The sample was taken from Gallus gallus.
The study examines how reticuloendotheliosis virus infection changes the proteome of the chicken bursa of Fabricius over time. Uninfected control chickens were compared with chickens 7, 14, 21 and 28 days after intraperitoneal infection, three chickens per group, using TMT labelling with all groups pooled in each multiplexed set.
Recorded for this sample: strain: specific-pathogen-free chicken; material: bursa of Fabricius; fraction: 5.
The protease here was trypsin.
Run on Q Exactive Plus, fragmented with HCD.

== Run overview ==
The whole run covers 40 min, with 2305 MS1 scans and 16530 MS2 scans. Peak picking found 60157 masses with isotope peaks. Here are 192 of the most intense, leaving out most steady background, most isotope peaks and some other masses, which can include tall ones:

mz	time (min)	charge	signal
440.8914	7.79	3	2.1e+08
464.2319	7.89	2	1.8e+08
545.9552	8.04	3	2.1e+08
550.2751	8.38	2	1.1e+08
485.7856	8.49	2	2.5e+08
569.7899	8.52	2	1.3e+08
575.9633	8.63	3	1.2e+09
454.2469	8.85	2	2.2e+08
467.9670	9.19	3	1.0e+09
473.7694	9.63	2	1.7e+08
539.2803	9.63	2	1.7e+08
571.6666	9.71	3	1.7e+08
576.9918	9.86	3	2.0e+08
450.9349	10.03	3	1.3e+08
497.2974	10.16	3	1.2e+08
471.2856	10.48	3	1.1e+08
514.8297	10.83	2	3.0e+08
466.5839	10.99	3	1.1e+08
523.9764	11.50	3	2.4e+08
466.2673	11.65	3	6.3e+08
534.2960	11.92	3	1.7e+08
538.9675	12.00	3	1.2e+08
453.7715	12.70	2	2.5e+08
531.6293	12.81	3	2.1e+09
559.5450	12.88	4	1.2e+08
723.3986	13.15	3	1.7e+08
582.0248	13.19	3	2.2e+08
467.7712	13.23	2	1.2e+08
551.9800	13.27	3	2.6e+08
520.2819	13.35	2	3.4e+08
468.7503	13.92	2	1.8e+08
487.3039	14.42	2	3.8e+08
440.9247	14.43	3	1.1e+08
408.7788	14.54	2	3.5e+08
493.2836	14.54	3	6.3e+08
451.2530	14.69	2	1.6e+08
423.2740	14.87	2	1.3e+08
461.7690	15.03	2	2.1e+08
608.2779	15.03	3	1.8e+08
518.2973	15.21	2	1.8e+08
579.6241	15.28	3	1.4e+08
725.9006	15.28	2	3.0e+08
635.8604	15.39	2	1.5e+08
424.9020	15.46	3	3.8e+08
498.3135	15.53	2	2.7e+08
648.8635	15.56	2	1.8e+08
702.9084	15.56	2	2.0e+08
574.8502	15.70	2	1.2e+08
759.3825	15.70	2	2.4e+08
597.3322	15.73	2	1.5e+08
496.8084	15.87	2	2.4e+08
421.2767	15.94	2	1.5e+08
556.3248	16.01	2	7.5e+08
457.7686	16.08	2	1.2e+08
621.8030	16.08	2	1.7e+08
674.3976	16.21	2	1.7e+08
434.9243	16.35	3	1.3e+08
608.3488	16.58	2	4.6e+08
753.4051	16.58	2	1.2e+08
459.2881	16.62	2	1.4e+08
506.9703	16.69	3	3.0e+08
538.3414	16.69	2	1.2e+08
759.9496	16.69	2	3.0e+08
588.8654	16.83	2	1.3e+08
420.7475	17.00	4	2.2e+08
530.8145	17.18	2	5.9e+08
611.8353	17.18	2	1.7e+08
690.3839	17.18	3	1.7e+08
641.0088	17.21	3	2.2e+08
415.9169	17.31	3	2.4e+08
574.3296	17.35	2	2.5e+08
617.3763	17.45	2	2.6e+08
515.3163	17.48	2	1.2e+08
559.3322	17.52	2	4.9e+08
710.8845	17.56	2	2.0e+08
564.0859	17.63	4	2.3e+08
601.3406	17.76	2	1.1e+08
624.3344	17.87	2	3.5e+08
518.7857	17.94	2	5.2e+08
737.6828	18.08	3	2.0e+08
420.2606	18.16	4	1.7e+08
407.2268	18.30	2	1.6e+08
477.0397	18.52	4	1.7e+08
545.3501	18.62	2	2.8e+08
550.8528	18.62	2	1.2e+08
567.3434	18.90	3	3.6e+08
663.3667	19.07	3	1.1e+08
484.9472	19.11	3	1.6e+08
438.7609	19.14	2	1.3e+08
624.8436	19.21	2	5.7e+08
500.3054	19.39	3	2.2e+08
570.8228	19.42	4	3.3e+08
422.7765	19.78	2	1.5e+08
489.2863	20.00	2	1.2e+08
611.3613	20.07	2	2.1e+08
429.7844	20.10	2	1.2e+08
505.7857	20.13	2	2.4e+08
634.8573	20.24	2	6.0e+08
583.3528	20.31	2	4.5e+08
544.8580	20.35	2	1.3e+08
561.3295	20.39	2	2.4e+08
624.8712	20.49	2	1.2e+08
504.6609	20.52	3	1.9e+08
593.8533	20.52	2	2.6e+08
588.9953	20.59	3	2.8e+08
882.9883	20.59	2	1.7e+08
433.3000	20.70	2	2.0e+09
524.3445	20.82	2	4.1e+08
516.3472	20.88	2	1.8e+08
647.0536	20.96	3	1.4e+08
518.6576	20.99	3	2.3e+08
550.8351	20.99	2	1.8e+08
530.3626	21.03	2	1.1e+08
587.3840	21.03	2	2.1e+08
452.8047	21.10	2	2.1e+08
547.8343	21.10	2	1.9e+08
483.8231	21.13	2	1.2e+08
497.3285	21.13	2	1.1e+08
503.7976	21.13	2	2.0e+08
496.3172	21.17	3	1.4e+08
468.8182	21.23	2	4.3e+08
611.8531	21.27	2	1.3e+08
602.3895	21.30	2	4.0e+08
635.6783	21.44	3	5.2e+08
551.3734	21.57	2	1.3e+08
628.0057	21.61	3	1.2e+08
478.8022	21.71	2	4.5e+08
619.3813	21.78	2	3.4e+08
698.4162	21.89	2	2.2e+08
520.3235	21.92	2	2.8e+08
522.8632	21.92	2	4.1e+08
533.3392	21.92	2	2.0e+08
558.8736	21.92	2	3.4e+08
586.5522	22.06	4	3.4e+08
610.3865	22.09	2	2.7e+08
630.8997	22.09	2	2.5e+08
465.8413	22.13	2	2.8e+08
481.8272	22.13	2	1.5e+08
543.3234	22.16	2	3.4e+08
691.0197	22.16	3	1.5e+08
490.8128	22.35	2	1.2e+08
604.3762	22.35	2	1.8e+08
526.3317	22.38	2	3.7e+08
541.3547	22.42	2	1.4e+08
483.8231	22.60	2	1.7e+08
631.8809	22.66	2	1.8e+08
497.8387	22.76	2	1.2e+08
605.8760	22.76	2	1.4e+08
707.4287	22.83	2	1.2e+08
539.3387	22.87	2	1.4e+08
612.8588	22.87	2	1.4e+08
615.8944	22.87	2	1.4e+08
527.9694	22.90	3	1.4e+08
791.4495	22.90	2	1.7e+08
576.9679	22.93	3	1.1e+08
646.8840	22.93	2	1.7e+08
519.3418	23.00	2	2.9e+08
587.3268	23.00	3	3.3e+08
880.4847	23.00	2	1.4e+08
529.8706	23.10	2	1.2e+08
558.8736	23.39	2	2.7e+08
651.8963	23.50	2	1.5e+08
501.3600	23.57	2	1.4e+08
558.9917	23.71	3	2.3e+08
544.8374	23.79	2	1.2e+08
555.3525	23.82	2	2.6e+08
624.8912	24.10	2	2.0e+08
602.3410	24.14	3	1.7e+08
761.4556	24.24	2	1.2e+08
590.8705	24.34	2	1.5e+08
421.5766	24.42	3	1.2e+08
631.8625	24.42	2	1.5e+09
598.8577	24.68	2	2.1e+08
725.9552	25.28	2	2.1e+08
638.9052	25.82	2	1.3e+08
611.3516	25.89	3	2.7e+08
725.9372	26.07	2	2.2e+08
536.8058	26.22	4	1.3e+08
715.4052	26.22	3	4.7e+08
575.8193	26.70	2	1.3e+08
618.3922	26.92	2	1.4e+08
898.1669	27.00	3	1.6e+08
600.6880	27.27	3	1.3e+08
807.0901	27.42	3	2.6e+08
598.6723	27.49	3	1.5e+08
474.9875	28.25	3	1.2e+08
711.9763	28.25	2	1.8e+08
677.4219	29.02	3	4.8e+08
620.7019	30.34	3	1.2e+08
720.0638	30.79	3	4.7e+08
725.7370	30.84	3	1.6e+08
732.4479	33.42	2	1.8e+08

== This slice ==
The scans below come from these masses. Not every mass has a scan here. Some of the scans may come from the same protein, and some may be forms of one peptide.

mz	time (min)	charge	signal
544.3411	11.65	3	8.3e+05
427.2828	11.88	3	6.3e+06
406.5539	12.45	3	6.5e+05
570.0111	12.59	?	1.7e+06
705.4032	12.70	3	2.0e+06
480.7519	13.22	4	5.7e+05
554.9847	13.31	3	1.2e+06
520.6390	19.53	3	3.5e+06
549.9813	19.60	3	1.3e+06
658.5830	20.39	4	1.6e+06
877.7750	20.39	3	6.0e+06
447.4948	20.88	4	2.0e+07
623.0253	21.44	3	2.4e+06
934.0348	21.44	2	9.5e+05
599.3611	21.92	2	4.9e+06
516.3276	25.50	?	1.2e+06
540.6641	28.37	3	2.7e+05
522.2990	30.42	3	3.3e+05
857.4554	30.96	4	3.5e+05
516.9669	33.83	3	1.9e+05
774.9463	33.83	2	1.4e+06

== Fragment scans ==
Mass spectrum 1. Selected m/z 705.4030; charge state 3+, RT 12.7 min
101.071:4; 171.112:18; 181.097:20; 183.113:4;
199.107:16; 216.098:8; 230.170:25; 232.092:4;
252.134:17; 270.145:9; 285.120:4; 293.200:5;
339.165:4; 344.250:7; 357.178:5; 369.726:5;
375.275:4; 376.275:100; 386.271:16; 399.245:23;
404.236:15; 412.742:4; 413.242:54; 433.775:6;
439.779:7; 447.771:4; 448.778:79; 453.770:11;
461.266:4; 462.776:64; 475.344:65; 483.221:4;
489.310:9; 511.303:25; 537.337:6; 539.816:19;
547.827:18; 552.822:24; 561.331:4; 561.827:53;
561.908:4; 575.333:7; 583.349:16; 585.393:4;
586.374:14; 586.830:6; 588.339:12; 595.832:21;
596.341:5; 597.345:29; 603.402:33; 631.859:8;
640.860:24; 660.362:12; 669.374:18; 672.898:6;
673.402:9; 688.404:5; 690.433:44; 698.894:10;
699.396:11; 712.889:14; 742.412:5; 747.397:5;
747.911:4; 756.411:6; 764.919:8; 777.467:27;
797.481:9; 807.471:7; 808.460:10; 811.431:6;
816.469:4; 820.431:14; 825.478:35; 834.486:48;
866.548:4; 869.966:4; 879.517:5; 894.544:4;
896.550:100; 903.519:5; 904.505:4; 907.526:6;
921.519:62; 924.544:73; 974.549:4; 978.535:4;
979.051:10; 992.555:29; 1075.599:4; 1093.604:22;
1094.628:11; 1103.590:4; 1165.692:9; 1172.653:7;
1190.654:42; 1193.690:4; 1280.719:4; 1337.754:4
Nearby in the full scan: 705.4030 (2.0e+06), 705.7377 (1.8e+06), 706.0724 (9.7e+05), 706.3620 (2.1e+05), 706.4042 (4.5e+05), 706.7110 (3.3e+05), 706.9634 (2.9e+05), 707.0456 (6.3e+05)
What each peak is:
y(1) 376.275
y(2) 475.344
y(3) 603.402
y(4) 690.433
y(5) 777.467
y(6) 834.486
y(7) 921.519
y(7)^2 461.266
y(8) 992.555
y(9) 1093.604
y(10) 1190.654
y(10)^2 595.832
b(1) 386.271
b(5)^2 369.726
b(6) 825.478
b(6)^2 413.242
b(7) 924.544
b(7)^2 462.776
b(8)^2 511.303
b(9)^2 561.827
b(10) 1193.690
b(10)^2 597.345
b(11) 1280.719
b(11)^2 640.860
b(12)^2 669.374
b(13)^2 712.889
b(14)^2 756.411
b(15)^2 820.431
b(16)^2 869.966
y(3)-H2O 585.393
y(3)-NH3 586.374
y(4)-NH3 673.402
y(6)-H2O 816.469
y(8)-H2O 974.549
y(9)-H2O 1075.599
y(10)-H2O 1172.653
y(10)-H2O^2 586.830
b(3)-NH3 537.337
b(6)-H2O 807.471
b(6)-H2O^2 404.236
b(7)-NH3 907.526
b(7)-H2O^2 453.770
b(9)-H2O^2 552.822
b(10)-H2O^2 588.339
b(11)-H2O^2 631.859
b(12)-H2O^2 660.362
b(14)-H2O^2 747.397
b(15)-H2O^2 811.431
a(6) 797.481
a(7) 896.550
a(10) 1165.692
p-H2O^3 699.396
int(PT-CO) 171.112
int(PT-H2O) 181.097
int(PT) 199.107
int(SQ) 216.098
int(SGS) 232.092
int(PTA-H2O) 252.134
int(PTA) 270.145
int(PTAS) 357.178
immonium Q 101.071
tag ion 230.170
Shortlist:
1. [TMT6plex]-RPAPSSVPTASGSSQVK[TMT6plex] 0.99
Source protein: Death-inducer obliterator 1 (DIDO1, A0A8V0ZVZ7)

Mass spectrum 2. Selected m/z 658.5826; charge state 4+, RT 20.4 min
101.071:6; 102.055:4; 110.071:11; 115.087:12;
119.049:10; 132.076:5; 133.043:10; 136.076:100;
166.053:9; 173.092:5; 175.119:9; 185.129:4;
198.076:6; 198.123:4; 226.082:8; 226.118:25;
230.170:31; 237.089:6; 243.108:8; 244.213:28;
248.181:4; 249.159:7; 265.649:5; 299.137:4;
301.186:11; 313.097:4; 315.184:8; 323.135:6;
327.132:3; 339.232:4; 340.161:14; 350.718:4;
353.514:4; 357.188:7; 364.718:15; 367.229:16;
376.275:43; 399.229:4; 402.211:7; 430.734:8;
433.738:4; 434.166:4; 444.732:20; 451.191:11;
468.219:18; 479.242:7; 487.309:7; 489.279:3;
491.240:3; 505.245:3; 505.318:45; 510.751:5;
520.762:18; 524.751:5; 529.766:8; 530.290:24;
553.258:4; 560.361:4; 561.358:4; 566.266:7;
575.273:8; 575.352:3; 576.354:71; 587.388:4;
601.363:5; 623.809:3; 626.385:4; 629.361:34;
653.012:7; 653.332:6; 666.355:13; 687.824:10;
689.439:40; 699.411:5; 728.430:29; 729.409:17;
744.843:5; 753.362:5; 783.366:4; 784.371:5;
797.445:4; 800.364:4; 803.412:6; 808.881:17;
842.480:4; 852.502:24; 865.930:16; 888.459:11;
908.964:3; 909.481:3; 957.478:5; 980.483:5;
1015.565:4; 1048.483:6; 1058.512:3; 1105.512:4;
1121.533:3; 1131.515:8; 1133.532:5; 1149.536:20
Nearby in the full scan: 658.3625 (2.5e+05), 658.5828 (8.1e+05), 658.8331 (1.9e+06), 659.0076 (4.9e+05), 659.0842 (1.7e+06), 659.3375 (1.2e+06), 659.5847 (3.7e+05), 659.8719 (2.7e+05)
What each peak is:
y(1) 376.275
y(2) 505.318
y(3) 576.354
y(4) 689.439
y(5) 852.502
y(6) 1015.565
b(1) 367.229
b(2) 530.290
b(2)^2 265.649
b(3) 629.361
b(3)^2 315.184
b(4) 728.430
b(4)^2 364.718
b(5) 888.459
b(5)^2 444.732
b(6) 1048.483
b(6)^2 524.751
b(7) 1149.536
b(7)^2 575.273
b(9)^2 687.824
b(10)^2 744.843
b(11)^2 808.881
y(2)-H2O 487.309
b(7)-H2O 1131.515
b(7)-H2O^2 566.266
b(11)-NH3^2 800.364
a(1) 339.232
a(3) 601.363
int(LA) 185.129
int(PQ-CO) 198.123
int(PQ) 226.118
int(QN) 243.108
int(YY-CO) 299.137
int(YY) 327.132
int(PQN) 340.161
int(PQNQ) 468.219
immonium Q 101.071
immonium E 102.055
immonium H 110.071
immonium C(cam) 133.043
immonium Y 136.076
tag ion 230.170
Shortlist:
1. [TMT6plex]-HYVVC[Carbamidomethyl]C[Carbamidomethyl]TPQNQYYLAEK[TMT6plex] 0.99
Source protein: Tyrosine-protein kinase BTK (BTK, Q8JH64)
Likely interfering peptide: [TMT6plex]-VDVDALENSHGATYVR, charge 3, m/z 659.01; its peaks: y(1) 175.119, y(6) 666.355, y(7) 803.412, b(6) 842.480, y(10) 1133.532

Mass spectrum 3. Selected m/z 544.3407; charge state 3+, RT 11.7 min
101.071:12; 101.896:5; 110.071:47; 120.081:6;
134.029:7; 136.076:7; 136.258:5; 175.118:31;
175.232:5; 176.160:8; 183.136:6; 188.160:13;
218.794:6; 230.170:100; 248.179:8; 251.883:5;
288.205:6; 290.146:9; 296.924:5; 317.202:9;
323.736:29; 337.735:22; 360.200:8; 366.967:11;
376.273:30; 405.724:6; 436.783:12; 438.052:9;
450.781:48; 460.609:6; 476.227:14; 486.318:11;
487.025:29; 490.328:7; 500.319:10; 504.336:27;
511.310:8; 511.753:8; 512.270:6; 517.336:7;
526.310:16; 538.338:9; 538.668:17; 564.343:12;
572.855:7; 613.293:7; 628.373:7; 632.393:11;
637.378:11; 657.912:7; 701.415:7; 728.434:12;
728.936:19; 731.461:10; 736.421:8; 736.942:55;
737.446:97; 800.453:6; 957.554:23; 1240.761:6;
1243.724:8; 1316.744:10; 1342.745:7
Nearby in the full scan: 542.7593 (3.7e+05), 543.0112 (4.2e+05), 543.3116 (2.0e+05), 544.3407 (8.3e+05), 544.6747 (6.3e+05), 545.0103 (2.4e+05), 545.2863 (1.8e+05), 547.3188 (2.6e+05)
What each peak is:
y(1) 376.273
y(2) 504.336
y(3) 632.393
y(4) 731.461
y(6) 957.554
y(7)^2 657.912
b(1) 317.202
b(2)^2 337.735
b(4)^2 450.781
b(5)^2 500.319
b(6)^2 564.343
b(7)^2 628.373
p-H2O^3 538.338
p-NH3^3 538.668
immonium Q 101.071
tag ion 230.170
Shortlist:
1. [TMT6plex]-SK[TMT6plex]PEVQQK[TMT6plex] 0.99
Source protein: Death-inducer obliterator 1 (DIDO1, A0A8V0ZVZ7)

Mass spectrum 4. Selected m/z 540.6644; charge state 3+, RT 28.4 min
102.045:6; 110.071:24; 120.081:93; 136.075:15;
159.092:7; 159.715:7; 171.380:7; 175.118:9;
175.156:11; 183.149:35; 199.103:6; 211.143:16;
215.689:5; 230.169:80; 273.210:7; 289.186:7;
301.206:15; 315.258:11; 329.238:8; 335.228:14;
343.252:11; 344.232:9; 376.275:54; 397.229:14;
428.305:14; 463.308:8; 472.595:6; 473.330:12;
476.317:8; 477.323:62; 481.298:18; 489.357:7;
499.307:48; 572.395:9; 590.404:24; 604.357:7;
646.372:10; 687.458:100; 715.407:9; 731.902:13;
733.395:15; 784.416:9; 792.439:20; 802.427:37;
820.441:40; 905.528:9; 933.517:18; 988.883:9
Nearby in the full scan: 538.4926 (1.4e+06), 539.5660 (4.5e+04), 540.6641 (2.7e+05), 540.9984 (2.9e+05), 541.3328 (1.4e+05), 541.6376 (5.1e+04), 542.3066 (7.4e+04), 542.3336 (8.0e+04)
What each peak is:
y(1) 376.275
y(2) 477.323
y(3) 590.404
y(4) 687.458
y(4)^2 344.232
b(1) 301.206
b(3) 499.307
b(4) 646.372
b(5) 733.395
b(6) 820.441
b(7) 933.517
y(3)-H2O 572.395
y(4)-H2O^2 335.228
b(3)-H2O 481.298
b(5)-H2O 715.407
b(6)-H2O 802.427
a(1) 273.210
a(6) 792.439
a(7) 905.528
int(LP-CO) 183.149
int(LP) 211.143
immonium F 120.081
tag ion 230.169
Shortlist:
1. [TMT6plex]-APTFSSLPLTK[TMT6plex] 0.99
Source protein: Death-inducer obliterator 1 (DIDO1, A0A8V0ZVZ7)

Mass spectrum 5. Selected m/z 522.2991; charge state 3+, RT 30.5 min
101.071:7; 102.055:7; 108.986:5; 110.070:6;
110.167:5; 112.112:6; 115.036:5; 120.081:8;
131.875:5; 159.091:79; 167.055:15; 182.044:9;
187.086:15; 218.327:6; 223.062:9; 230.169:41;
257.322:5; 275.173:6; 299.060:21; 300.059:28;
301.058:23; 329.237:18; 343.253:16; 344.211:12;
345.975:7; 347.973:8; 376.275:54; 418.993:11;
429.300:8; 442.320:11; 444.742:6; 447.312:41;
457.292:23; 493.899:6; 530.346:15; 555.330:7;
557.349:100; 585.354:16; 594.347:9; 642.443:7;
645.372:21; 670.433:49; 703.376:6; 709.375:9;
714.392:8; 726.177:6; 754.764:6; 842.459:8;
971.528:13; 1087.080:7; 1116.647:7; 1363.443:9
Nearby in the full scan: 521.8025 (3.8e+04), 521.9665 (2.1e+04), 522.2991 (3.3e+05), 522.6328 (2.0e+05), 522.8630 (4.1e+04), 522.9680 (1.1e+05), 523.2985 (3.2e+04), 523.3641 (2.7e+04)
What each peak is:
y(1) 376.275
y(2) 447.312
y(3) 594.347
y(4) 709.375
b(1) 329.237
b(2) 442.320
b(3) 557.349
b(4) 670.433
b(6) 971.528
y(2)-H2O 429.300
y(3)-CH4SO 530.346
y(4)-CH4SO 645.372
immonium W 159.091
tag ion 230.169
Shortlist:
1. [TMT6plex]-VIDLWDM[Oxidation]AK[TMT6plex] 0.99
Source protein: LDL receptor related protein associated protein 1 (LRPAP1, A0A8V0YXE7)

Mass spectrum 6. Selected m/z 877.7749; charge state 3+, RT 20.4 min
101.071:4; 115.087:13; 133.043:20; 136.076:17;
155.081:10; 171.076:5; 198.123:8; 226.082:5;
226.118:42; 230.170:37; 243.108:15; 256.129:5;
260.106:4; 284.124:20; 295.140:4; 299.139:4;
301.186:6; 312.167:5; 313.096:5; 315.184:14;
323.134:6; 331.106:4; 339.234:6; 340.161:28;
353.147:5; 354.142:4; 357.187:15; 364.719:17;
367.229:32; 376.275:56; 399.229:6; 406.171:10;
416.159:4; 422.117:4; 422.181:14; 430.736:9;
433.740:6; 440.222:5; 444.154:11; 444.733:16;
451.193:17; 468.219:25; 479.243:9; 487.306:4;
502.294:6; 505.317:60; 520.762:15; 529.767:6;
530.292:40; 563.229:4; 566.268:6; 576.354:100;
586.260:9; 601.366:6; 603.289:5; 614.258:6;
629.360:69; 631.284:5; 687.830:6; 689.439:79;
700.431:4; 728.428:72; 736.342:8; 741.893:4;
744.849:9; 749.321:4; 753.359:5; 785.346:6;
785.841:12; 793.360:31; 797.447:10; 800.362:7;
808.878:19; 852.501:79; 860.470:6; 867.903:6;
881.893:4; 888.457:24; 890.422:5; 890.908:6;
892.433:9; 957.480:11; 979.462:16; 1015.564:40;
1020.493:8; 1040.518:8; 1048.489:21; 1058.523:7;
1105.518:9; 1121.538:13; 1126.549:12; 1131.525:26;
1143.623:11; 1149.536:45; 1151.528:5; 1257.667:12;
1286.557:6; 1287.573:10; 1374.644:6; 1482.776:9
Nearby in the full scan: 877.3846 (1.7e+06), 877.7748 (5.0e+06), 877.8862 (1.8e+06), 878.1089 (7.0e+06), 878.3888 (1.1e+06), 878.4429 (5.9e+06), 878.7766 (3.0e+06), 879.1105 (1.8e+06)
Same neutral mass as scan 2, in a different charge state and at about the same time. The peaks in common include that scan's b(10)^2, b(11)^2, y(1), y(2), y(3), y(4), y(5) and y(6).
What each peak is:
y(1) 376.275
y(2) 505.317
y(3) 576.354
y(4) 689.439
y(5) 852.501
y(6) 1015.564
y(7) 1143.623
y(8) 1257.667
y(10) 1482.776
y(10)^2 741.893
b(1) 367.229
b(2) 530.292
b(3) 629.360
b(3)^2 315.184
b(4) 728.428
b(4)^2 364.719
b(5) 888.457
b(5)^2 444.733
b(6) 1048.489
b(7) 1149.536
b(9) 1374.644
b(9)^2 687.830
b(10)^2 744.849
b(11)^2 808.878
y(2)-H2O 487.306
b(7)-H2O 1131.525
b(7)-H2O^2 566.268
b(10)-NH3^2 736.342
b(11)-NH3^2 800.362
b(12)-NH3^2 881.893
a(1) 339.234
a(2) 502.294
a(3) 601.366
a(4) 700.431
a(5) 860.470
a(6) 1020.493
a(7) 1121.538
int(PQ-CO) 198.123
int(PQ) 226.118
int(QN) 243.108
int(VC[Carbamidomethyl]) 260.106
int(PQN) 340.161
int(NQY) 406.171
int(C[Carbamidomethyl]C[Carbamidomethyl]T) 422.117
int(PQNQ) 468.219
int(PQNQY) 631.284
immonium Q 101.071
immonium C(cam) 133.043
immonium Y 136.076
tag ion 230.170
Shortlist:
1. [TMT6plex]-HYVVC[Carbamidomethyl]C[Carbamidomethyl]TPQNQYYLAEK[TMT6plex] 0.99
Source protein: Tyrosine-protein kinase BTK (BTK, Q8JH64)

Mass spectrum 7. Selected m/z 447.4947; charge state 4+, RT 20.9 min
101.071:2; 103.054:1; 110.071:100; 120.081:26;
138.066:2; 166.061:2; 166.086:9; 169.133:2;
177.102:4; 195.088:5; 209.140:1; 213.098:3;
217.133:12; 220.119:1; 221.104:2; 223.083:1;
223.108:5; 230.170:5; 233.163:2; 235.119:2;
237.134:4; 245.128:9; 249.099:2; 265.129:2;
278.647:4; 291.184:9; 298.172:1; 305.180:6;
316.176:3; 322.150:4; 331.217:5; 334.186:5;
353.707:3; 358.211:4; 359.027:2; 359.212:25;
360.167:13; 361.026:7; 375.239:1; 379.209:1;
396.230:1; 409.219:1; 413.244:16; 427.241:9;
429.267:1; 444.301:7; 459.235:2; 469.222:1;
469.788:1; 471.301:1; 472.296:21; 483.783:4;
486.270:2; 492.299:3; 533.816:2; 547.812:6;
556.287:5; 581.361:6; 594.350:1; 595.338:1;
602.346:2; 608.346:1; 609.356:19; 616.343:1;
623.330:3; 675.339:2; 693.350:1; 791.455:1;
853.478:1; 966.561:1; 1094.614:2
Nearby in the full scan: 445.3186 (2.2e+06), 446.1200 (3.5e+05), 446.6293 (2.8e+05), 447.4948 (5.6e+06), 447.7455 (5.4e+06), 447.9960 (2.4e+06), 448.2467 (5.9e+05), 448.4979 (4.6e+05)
What each peak is:
y(1) 166.086
y(2) 223.108
y(3) 360.167
y(4) 459.235
y(5) 556.287
y(5)^2 278.647
y(6) 693.350
b(1) 359.212
b(2) 472.296
b(3) 609.356
b(3)^2 305.180
b(4)^2 353.707
b(5) 853.478
b(5)^2 427.241
b(6) 966.561
b(6)^2 483.783
b(7) 1094.614
b(7)^2 547.812
b(8)^2 616.343
a(1) 331.217
a(2) 444.301
a(3) 581.361
int(HG) 195.088
int(VH-CO) 209.140
int(PF-CO) 217.133
int(HP) 235.119
int(VH) 237.134
int(PF) 245.128
int(HPV) 334.186
int(PFL) 358.211
int(LQH) 379.209
int(PFLQ) 486.270
int(PFLQH) 623.330
immonium Q 101.071
immonium H 110.071
immonium F 120.081
tag ion 230.170
Shortlist:
1. [TMT6plex]-ELHPFLQHPVHGF 0.99
Source protein: Clusterin (CLU, A0A8V0Y0J2)

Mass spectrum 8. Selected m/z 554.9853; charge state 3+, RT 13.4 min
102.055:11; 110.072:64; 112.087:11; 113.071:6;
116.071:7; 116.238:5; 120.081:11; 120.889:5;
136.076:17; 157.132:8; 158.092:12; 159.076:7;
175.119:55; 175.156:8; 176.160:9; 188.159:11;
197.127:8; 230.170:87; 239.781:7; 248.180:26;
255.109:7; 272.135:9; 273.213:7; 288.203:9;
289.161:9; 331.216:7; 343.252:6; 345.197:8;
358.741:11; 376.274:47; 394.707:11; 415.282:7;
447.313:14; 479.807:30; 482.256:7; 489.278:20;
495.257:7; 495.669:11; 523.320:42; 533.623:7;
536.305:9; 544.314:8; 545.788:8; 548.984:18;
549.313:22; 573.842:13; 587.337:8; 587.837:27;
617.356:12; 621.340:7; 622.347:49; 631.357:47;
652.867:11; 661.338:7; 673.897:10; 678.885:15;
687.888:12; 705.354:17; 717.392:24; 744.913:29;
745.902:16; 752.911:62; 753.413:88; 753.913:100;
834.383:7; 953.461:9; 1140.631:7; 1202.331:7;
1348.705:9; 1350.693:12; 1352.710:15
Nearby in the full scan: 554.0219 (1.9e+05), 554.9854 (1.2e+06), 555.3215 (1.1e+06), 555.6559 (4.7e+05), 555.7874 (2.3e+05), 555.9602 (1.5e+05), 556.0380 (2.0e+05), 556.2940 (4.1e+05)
What each peak is:
y(1) 175.119
y(2) 289.161
y(4) 489.278
y(6) 705.354
y(7) 834.383
y(9)^2 652.867
b(2)^2 358.741
b(3)^2 415.282
b(4)^2 479.807
b(5)^2 523.320
b(6)^2 587.837
b(7)^2 631.357
b(8)^2 687.888
b(9)^2 744.913
y(1)-NH3 158.092
y(2)-NH3 272.135
b(7)-H2O^2 622.347
b(8)-H2O^2 678.885
a(1) 331.216
p-H2O^3 548.984
p-NH3^3 549.313
immonium E 102.055
immonium R-NH3 112.087
tag ion 230.170
Shortlist:
1. [TMT6plex]-EK[TMT6plex]LESESLNR 0.99
Source protein: MUM1 like 1 (MUM1L1, F1NYK8)

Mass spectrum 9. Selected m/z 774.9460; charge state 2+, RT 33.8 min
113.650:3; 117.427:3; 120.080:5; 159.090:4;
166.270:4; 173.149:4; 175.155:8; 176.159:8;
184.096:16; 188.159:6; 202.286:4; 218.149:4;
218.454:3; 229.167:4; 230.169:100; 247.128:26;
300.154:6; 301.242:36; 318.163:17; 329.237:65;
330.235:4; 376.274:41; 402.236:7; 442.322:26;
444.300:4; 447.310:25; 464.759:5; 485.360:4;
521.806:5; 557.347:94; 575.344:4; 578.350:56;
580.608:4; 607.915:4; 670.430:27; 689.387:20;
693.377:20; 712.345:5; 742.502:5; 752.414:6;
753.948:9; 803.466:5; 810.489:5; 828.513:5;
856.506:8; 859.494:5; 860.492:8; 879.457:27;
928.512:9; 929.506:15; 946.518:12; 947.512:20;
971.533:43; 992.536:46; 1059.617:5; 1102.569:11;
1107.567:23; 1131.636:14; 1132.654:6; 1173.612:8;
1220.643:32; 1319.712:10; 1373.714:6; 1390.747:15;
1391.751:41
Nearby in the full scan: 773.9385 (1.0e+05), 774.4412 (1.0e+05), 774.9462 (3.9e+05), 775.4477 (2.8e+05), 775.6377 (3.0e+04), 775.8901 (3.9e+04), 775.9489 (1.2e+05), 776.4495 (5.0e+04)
Relative to scan 5, this peptide measures about 16.00 Da lighter. Recurring here: that scan's b(1), b(2), b(3), b(4), b(6), y(1) and y(2). Moved by the same mass: that scan's y(3) to 578.350, y(4) to 693.377.
What each peak is:
y(1) 376.274
y(2) 447.310
y(3) 578.350
y(4) 693.377
y(5) 879.457
y(6) 992.536
y(7) 1107.567
y(8) 1220.643
b(1) 329.237
b(2) 442.322
b(3) 557.347
b(4) 670.430
b(5) 856.506
b(6) 971.533
b(7) 1102.569
b(8) 1173.612
a(1) 301.242
a(5) 828.513
immonium W 159.090
tag ion 230.169
Shortlist:
1. [TMT6plex]-VIDLWDMAK[TMT6plex] 0.99
Source protein: LDL receptor related protein associated protein 1 (LRPAP1, A0A8V0YXE7)

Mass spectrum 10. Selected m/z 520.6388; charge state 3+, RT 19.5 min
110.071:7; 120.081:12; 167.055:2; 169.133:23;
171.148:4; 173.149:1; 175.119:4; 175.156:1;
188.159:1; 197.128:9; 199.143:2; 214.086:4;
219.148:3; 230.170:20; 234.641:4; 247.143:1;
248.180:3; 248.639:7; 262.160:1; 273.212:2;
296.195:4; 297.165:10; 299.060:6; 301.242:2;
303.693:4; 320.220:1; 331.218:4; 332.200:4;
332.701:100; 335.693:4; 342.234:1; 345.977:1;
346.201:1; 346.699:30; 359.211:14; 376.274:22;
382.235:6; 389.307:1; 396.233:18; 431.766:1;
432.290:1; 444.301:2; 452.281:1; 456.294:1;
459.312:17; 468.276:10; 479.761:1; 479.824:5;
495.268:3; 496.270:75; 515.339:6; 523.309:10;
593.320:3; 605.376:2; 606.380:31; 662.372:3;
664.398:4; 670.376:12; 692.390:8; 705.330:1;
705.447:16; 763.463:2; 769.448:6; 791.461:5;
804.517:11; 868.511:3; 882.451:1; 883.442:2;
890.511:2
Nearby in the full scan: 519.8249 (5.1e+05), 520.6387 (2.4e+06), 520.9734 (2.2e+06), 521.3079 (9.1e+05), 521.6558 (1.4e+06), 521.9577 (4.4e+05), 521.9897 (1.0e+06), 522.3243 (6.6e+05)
What each peak is:
y(1) 376.274
y(2) 523.309
y(2)^2 262.160
y(3) 670.376
y(3)^2 335.693
y(4) 769.448
y(5) 868.511
b(1) 359.211
b(2) 496.270
b(2)^2 248.639
b(3) 593.320
b(3)^2 297.165
b(4) 692.390
b(4)^2 346.699
b(5) 791.461
b(5)^2 396.233
y(2)-CH4SO 459.312
y(3)-CH4SO 606.380
y(3)-CH4SO^2 303.693
y(4)-CH4SO 705.447
y(5)-CH4SO 804.517
a(1) 331.218
a(2) 468.276
a(4) 664.398
a(5) 763.463
int(PV-CO) 169.133
int(VV-CO) 171.148
int(PV) 197.128
int(VV) 199.143
int(VF-CO) 219.148
int(VF) 247.143
int(PVV) 296.195
immonium H 110.071
immonium F 120.081
tag ion 230.170
Shortlist:
1. [TMT6plex]-EHPVVVFM[Oxidation]K[TMT6plex] 0.99
Source protein: Glutaredoxin-related protein 5, mitochondrial (GLRX5, Q5ZK23)

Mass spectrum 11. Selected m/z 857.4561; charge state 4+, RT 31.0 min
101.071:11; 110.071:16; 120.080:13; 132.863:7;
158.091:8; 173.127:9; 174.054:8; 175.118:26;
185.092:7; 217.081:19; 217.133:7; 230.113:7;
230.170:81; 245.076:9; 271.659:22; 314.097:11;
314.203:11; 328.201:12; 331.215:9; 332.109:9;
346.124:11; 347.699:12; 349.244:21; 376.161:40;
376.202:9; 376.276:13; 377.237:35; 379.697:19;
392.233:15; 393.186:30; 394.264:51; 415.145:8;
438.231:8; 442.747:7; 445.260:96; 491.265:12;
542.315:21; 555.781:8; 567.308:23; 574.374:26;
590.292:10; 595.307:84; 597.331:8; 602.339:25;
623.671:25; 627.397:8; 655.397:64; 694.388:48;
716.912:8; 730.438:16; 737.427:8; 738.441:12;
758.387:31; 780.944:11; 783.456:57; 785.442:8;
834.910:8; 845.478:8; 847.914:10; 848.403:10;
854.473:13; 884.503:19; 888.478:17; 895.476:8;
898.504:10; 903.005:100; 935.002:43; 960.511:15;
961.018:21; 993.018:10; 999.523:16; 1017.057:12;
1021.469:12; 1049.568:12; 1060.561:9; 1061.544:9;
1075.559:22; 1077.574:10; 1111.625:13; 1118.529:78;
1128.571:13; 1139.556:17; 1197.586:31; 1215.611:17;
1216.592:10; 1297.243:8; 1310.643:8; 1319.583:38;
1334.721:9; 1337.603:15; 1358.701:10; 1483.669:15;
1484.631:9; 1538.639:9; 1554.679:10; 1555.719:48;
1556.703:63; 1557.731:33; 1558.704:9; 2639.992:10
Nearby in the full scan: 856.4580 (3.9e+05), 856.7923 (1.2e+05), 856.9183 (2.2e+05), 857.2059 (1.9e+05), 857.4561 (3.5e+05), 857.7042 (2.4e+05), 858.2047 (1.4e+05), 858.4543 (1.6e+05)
What each peak is:
y(1) 175.118
y(6) 758.387
y(6)^2 379.697
y(9) 1139.556
y(14)^2 935.002
y(14)^3 623.671
b(1) 331.215
b(2) 445.260
b(3) 542.315
b(4) 655.397
b(5) 783.456
b(6) 884.503
b(7) 999.523
b(8) 1128.571
b(9) 1215.611
y(1)-NH3 158.091
y(5)-CH4SO 597.331
y(6)-CH4SO 694.388
y(6)-CH4SO^2 347.699
y(9)-CH4SO 1075.559
y(14)-CH4SO^2 903.005
b(9)-H2O 1197.586
a(4) 627.397
int(DES-H2O) 314.097
int(DES) 332.109
int(TDE) 346.124
immonium Q 101.071
immonium H 110.071
immonium F 120.080
tag ion 230.170
Shortlist:
1. [TMT6plex]-TNPLQTDESLLDPFGAK[TMT6plex]PFHPPELM[Oxidation]R as its M+2 isotope 0.85
2. [TMT6plex]-TNPLQTDESLLDPFGAK[TMT6plex]PFHP[Oxidation]PELMR as its M+2 isotope 0.05
3. [TMT6plex]-TNPLQTDESLLDPFGAK[TMT6plex]PFHPP[Oxidation]ELMR as its M+2 isotope 0.05
Too few site-determining ions to place the modification firmly.
Source protein: non-specific serine/threonine protein kinase (BMP2K, E1C764)

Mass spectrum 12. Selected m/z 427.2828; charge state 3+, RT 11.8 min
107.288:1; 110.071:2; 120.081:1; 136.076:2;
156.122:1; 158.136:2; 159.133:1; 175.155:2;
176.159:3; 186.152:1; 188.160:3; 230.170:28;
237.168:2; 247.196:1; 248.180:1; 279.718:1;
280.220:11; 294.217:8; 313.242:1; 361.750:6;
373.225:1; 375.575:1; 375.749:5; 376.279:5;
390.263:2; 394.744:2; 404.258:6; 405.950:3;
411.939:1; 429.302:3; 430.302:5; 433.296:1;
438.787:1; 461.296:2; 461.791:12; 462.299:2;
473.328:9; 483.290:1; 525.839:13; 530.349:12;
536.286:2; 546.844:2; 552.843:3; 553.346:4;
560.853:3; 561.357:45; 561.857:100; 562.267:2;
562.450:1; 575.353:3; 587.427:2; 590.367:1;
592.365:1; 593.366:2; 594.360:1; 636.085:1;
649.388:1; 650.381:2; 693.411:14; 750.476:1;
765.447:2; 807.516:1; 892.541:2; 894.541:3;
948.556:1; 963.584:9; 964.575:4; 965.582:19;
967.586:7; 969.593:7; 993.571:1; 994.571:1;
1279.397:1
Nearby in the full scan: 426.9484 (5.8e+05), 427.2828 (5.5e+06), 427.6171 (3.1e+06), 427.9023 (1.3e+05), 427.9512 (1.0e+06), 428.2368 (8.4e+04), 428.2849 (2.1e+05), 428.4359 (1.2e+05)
What each peak is: none made
Shortlist: none found

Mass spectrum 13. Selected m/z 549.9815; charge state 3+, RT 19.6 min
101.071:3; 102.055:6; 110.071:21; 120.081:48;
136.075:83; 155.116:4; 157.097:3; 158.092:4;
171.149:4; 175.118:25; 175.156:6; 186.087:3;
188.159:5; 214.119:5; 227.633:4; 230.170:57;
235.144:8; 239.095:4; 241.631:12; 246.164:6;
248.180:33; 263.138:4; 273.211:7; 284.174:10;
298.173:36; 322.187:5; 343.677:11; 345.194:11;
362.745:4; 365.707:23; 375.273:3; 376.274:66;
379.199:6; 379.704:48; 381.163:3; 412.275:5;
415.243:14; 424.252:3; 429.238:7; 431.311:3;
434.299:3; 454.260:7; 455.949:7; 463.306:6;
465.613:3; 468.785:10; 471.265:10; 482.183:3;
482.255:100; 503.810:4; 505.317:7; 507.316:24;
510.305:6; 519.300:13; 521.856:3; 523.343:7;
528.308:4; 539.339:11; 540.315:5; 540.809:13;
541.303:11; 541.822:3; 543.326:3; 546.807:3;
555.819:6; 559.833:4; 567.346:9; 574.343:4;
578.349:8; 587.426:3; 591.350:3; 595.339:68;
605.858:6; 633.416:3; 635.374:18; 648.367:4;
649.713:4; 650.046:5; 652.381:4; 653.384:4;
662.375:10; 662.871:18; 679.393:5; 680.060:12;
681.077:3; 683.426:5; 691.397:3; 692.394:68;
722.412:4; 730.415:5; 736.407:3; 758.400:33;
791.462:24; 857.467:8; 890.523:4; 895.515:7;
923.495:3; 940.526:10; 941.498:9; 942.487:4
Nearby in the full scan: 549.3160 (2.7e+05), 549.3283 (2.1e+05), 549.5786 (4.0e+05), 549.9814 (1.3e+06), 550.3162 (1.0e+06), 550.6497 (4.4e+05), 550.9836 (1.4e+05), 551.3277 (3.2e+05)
What each peak is:
y(1) 376.274
y(2) 507.316
y(3) 578.349
y(4) 635.374
y(5) 692.394
y(6) 791.462
y(7) 890.523
b(1) 345.194
b(2) 482.255
b(2)^2 241.631
b(3) 595.339
b(3)^2 298.173
b(4) 758.400
b(4)^2 379.704
b(5) 857.467
b(5)^2 429.238
a(2) 454.260
a(3) 567.346
int(VG) 157.097
int(GGA) 186.087
int(VGG) 214.119
int(YV-CO) 235.144
int(YV) 263.138
immonium H 110.071
immonium Y 136.075
tag ion 230.170
Shortlist:
1. [TMT6plex]-DHIYVVGGAMK[TMT6plex] 0.99
Source protein: Kelch like family member 6 (KLHL6, F1P3D7)

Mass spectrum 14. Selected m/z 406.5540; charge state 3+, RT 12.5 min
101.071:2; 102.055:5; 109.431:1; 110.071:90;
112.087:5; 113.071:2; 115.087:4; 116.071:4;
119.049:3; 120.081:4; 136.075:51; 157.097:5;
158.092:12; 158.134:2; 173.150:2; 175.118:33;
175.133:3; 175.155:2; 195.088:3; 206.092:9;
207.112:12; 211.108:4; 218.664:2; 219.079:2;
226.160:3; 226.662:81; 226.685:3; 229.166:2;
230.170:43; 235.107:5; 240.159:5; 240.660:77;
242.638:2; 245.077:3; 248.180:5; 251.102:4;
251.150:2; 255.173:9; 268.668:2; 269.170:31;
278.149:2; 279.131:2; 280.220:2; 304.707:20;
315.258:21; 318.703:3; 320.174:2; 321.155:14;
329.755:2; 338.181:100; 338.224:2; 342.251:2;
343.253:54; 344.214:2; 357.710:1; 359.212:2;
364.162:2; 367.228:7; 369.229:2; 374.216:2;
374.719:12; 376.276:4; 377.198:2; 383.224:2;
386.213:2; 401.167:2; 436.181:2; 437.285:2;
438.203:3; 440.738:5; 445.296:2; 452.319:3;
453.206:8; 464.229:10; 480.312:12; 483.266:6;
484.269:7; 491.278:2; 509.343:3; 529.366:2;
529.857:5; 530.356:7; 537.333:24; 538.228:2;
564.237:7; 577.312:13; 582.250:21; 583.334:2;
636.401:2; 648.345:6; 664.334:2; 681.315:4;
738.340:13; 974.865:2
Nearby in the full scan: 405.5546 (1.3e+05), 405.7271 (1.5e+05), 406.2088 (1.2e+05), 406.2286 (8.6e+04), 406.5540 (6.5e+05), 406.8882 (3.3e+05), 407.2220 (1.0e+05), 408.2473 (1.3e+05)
What each peak is:
y(1) 175.118
y(2) 338.181
y(3) 453.206
y(4) 582.250
y(5) 681.315
y(6) 738.340
y(7)^2 438.203
b(1) 343.253
b(2) 480.312
b(2)^2 240.660
b(3) 537.333
b(3)^2 269.170
b(4) 636.401
b(4)^2 318.703
b(5)^2 383.224
b(6)^2 440.738
y(1)-NH3 158.092
y(2)-H2O 320.174
y(2)-NH3 321.155
y(3)-NH3 436.181
y(4)-H2O 564.237
b(5)-H2O^2 374.216
a(1) 315.258
a(2) 452.319
a(3) 509.343
int(GV) 157.097
int(HG) 195.088
int(ED) 245.077
int(GVED) 401.167
immonium E 102.055
immonium H 110.071
immonium R-NH3 112.087
immonium Y 136.075
tag ion 230.170
Shortlist:
1. [TMT6plex]-LHGVEDYR 0.99
Source protein: Glutaredoxin-related protein 5, mitochondrial (GLRX5, Q5ZK23)

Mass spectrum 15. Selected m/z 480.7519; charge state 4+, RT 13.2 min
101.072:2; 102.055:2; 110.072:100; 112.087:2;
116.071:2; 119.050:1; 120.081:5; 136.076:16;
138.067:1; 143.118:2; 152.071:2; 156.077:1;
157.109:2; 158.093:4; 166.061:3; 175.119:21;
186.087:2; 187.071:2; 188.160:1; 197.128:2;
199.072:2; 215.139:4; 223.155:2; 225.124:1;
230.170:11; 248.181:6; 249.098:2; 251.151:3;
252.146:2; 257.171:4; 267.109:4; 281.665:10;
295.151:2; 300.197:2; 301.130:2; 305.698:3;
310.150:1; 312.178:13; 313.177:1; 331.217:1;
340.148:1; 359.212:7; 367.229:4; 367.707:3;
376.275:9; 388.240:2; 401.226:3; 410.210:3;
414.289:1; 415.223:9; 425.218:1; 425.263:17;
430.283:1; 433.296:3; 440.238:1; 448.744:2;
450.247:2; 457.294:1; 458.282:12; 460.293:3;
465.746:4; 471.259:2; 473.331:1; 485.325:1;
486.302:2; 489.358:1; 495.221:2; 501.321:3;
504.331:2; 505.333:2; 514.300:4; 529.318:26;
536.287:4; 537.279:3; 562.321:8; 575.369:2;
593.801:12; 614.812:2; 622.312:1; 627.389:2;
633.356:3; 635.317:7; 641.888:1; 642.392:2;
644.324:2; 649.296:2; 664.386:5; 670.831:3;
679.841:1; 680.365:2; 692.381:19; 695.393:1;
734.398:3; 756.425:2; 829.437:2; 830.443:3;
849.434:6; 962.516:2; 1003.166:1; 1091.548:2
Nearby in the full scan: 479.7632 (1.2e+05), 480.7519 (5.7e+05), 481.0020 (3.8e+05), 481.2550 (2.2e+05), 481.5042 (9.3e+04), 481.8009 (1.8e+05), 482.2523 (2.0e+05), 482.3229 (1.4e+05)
What each peak is:
y(1) 175.119
y(2) 312.178
y(3) 425.263
y(4) 562.321
y(4)^2 281.665
y(5) 633.356
y(6)^2 367.707
y(7) 849.434
y(7)^2 425.218
y(8) 962.516
y(10)^2 614.812
y(10)^3 410.210
b(1) 359.212
b(2) 458.282
b(3) 529.318
b(4) 692.381
b(5) 829.437
b(5)^2 415.223
b(7)^2 536.287
b(8)^2 593.801
b(9)^2 644.324
b(10)^2 679.841
y(1)-H2O 157.109
y(1)-NH3 158.093
y(2)-NH3 295.151
y(9)-H2O^2 537.279
b(9)-H2O^2 635.317
b(10)-H2O^2 670.831
a(1) 331.217
a(2) 430.283
a(3) 501.321
a(4) 664.386
int(HL-CO) 223.155
int(HE-H2O) 249.098
int(HL) 251.151
int(HE) 267.109
int(YH) 301.130
int(TAH) 310.150
int(HEID) 495.221
immonium E 102.055
immonium H 110.072
immonium R-NH3 112.087
immonium Y 136.076
tag ion 230.170
Shortlist:
1. [TMT6plex]-EVAYHEIDTAHLHR 0.99
Source protein: MUM1 like 1 (MUM1L1, F1NYK8)

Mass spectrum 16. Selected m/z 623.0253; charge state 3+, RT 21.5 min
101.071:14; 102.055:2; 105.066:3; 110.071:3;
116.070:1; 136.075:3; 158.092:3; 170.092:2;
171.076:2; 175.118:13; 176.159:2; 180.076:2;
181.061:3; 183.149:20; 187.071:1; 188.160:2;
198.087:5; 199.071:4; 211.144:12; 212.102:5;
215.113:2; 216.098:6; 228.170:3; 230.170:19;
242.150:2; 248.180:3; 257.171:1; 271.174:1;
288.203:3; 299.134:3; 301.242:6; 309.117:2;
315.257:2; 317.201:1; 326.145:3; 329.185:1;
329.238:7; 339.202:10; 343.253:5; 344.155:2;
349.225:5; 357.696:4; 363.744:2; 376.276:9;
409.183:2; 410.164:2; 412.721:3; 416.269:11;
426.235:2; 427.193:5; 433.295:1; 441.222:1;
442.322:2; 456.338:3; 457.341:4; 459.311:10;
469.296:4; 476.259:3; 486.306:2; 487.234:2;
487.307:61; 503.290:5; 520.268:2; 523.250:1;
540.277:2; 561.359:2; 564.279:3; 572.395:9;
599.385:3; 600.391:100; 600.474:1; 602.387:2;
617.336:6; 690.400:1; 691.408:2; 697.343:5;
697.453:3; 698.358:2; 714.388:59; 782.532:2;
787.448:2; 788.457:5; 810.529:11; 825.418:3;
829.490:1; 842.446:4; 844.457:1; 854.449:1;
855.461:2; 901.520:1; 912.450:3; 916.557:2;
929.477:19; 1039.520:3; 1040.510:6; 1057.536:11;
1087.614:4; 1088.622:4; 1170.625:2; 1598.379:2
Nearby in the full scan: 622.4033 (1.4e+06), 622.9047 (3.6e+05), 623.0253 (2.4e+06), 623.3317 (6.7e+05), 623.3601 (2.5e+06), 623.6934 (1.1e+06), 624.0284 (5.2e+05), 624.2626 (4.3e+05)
What each peak is:
y(1) 175.118
y(2) 288.203
y(4) 503.290
y(5) 617.336
y(6) 714.388
y(6)^2 357.696
y(7) 842.446
y(8) 929.477
y(9) 1057.536
y(10) 1170.625
b(1) 329.238
b(2) 416.269
b(3) 487.307
b(4) 600.391
b(6) 810.529
y(1)-NH3 158.092
y(2)-NH3 271.174
y(7)-NH3 825.418
y(7)-H2O^2 412.721
y(8)-NH3 912.450
y(9)-H2O 1039.520
y(9)-NH3 1040.510
y(9)-H2O^2 520.268
b(3)-H2O 469.296
a(1) 301.242
a(3) 459.311
a(4) 572.395
a(6) 782.532
int(IP-CO) 183.149
int(QS-H2O) 198.087
int(IP) 211.144
int(PN) 212.102
int(QS) 216.098
int(IQ) 242.150
int(PNS) 299.134
int(QSQ-H2O) 326.145
int(PIQ) 339.202
int(QSQ) 344.155
int(PIQS) 426.235
int(SQPN) 427.193
int(PNSQI) 540.277
immonium Q 101.071
tag ion 230.170
Shortlist:
1. [TMT6plex]-VSAIPIQSQPNSQIR 0.99
Source protein: Death-inducer obliterator 1 (DIDO1, A0A8V0ZVZ7)

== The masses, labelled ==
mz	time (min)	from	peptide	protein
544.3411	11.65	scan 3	[TMT6plex]-SK[TMT6plex]PEVQQK[TMT6plex]	DIDO1
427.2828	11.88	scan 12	unassigned	-
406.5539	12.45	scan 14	[TMT6plex]-LHGVEDYR	GLRX5
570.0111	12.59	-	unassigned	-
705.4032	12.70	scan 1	[TMT6plex]-RPAPSSVPTASGSSQVK[TMT6plex]	DIDO1
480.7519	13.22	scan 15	[TMT6plex]-EVAYHEIDTAHLHR	MUM1L1
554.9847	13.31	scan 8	[TMT6plex]-EK[TMT6plex]LESESLNR	MUM1L1
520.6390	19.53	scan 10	[TMT6plex]-EHPVVVFM[Oxidation]K[TMT6plex]	GLRX5
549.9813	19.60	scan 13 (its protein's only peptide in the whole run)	[TMT6plex]-DHIYVVGGAMK[TMT6plex]	KLHL6 (rests on one peptide)
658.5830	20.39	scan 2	[TMT6plex]-HYVVC[Carbamidomethyl]C[Carbamidomethyl]TPQNQYYLAEK[TMT6plex]	BTK
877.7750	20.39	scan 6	[TMT6plex]-HYVVC[Carbamidomethyl]C[Carbamidomethyl]TPQNQYYLAEK[TMT6plex]	BTK
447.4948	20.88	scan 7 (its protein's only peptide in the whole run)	[TMT6plex]-ELHPFLQHPVHGF	CLU (rests on one peptide)
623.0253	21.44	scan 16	[TMT6plex]-VSAIPIQSQPNSQIR	DIDO1
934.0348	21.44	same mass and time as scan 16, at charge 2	[TMT6plex]-VSAIPIQSQPNSQIR	DIDO1
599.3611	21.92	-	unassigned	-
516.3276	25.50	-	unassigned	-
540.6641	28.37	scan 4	[TMT6plex]-APTFSSLPLTK[TMT6plex]	DIDO1
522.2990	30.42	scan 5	[TMT6plex]-VIDLWDM[Oxidation]AK[TMT6plex]	LRPAP1
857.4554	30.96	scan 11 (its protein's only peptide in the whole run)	[TMT6plex]-TNPLQTDESLLDPFGAK[TMT6plex]PFHPPELM[Oxidation]R as its M+2 isotope (site uncertain)	BMP2K (rests on one peptide)
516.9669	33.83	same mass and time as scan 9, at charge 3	[TMT6plex]-VIDLWDMAK[TMT6plex]	LRPAP1
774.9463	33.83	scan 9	[TMT6plex]-VIDLWDMAK[TMT6plex]	LRPAP1

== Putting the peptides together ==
- Scans 1, 3, 4 and 16: 4 peptides of Death-inducer obliterator 1 (DIDO1, A0A8V0ZVZ7). These scans cover residues 760-770, 823-854 and 1069-1076 of its 2493 residues.
- Scans 8 and 15: 2 peptides of MUM1 like 1 (MUM1L1, F1NYK8). These scans cover residues 140-149 and 679-692 of its 763 residues.
- Scans 10 and 14: 2 peptides of Glutaredoxin-related protein 5, mitochondrial (GLRX5, Q5ZK23). These scans cover residues 56-64 and 84-91 of its 162 residues.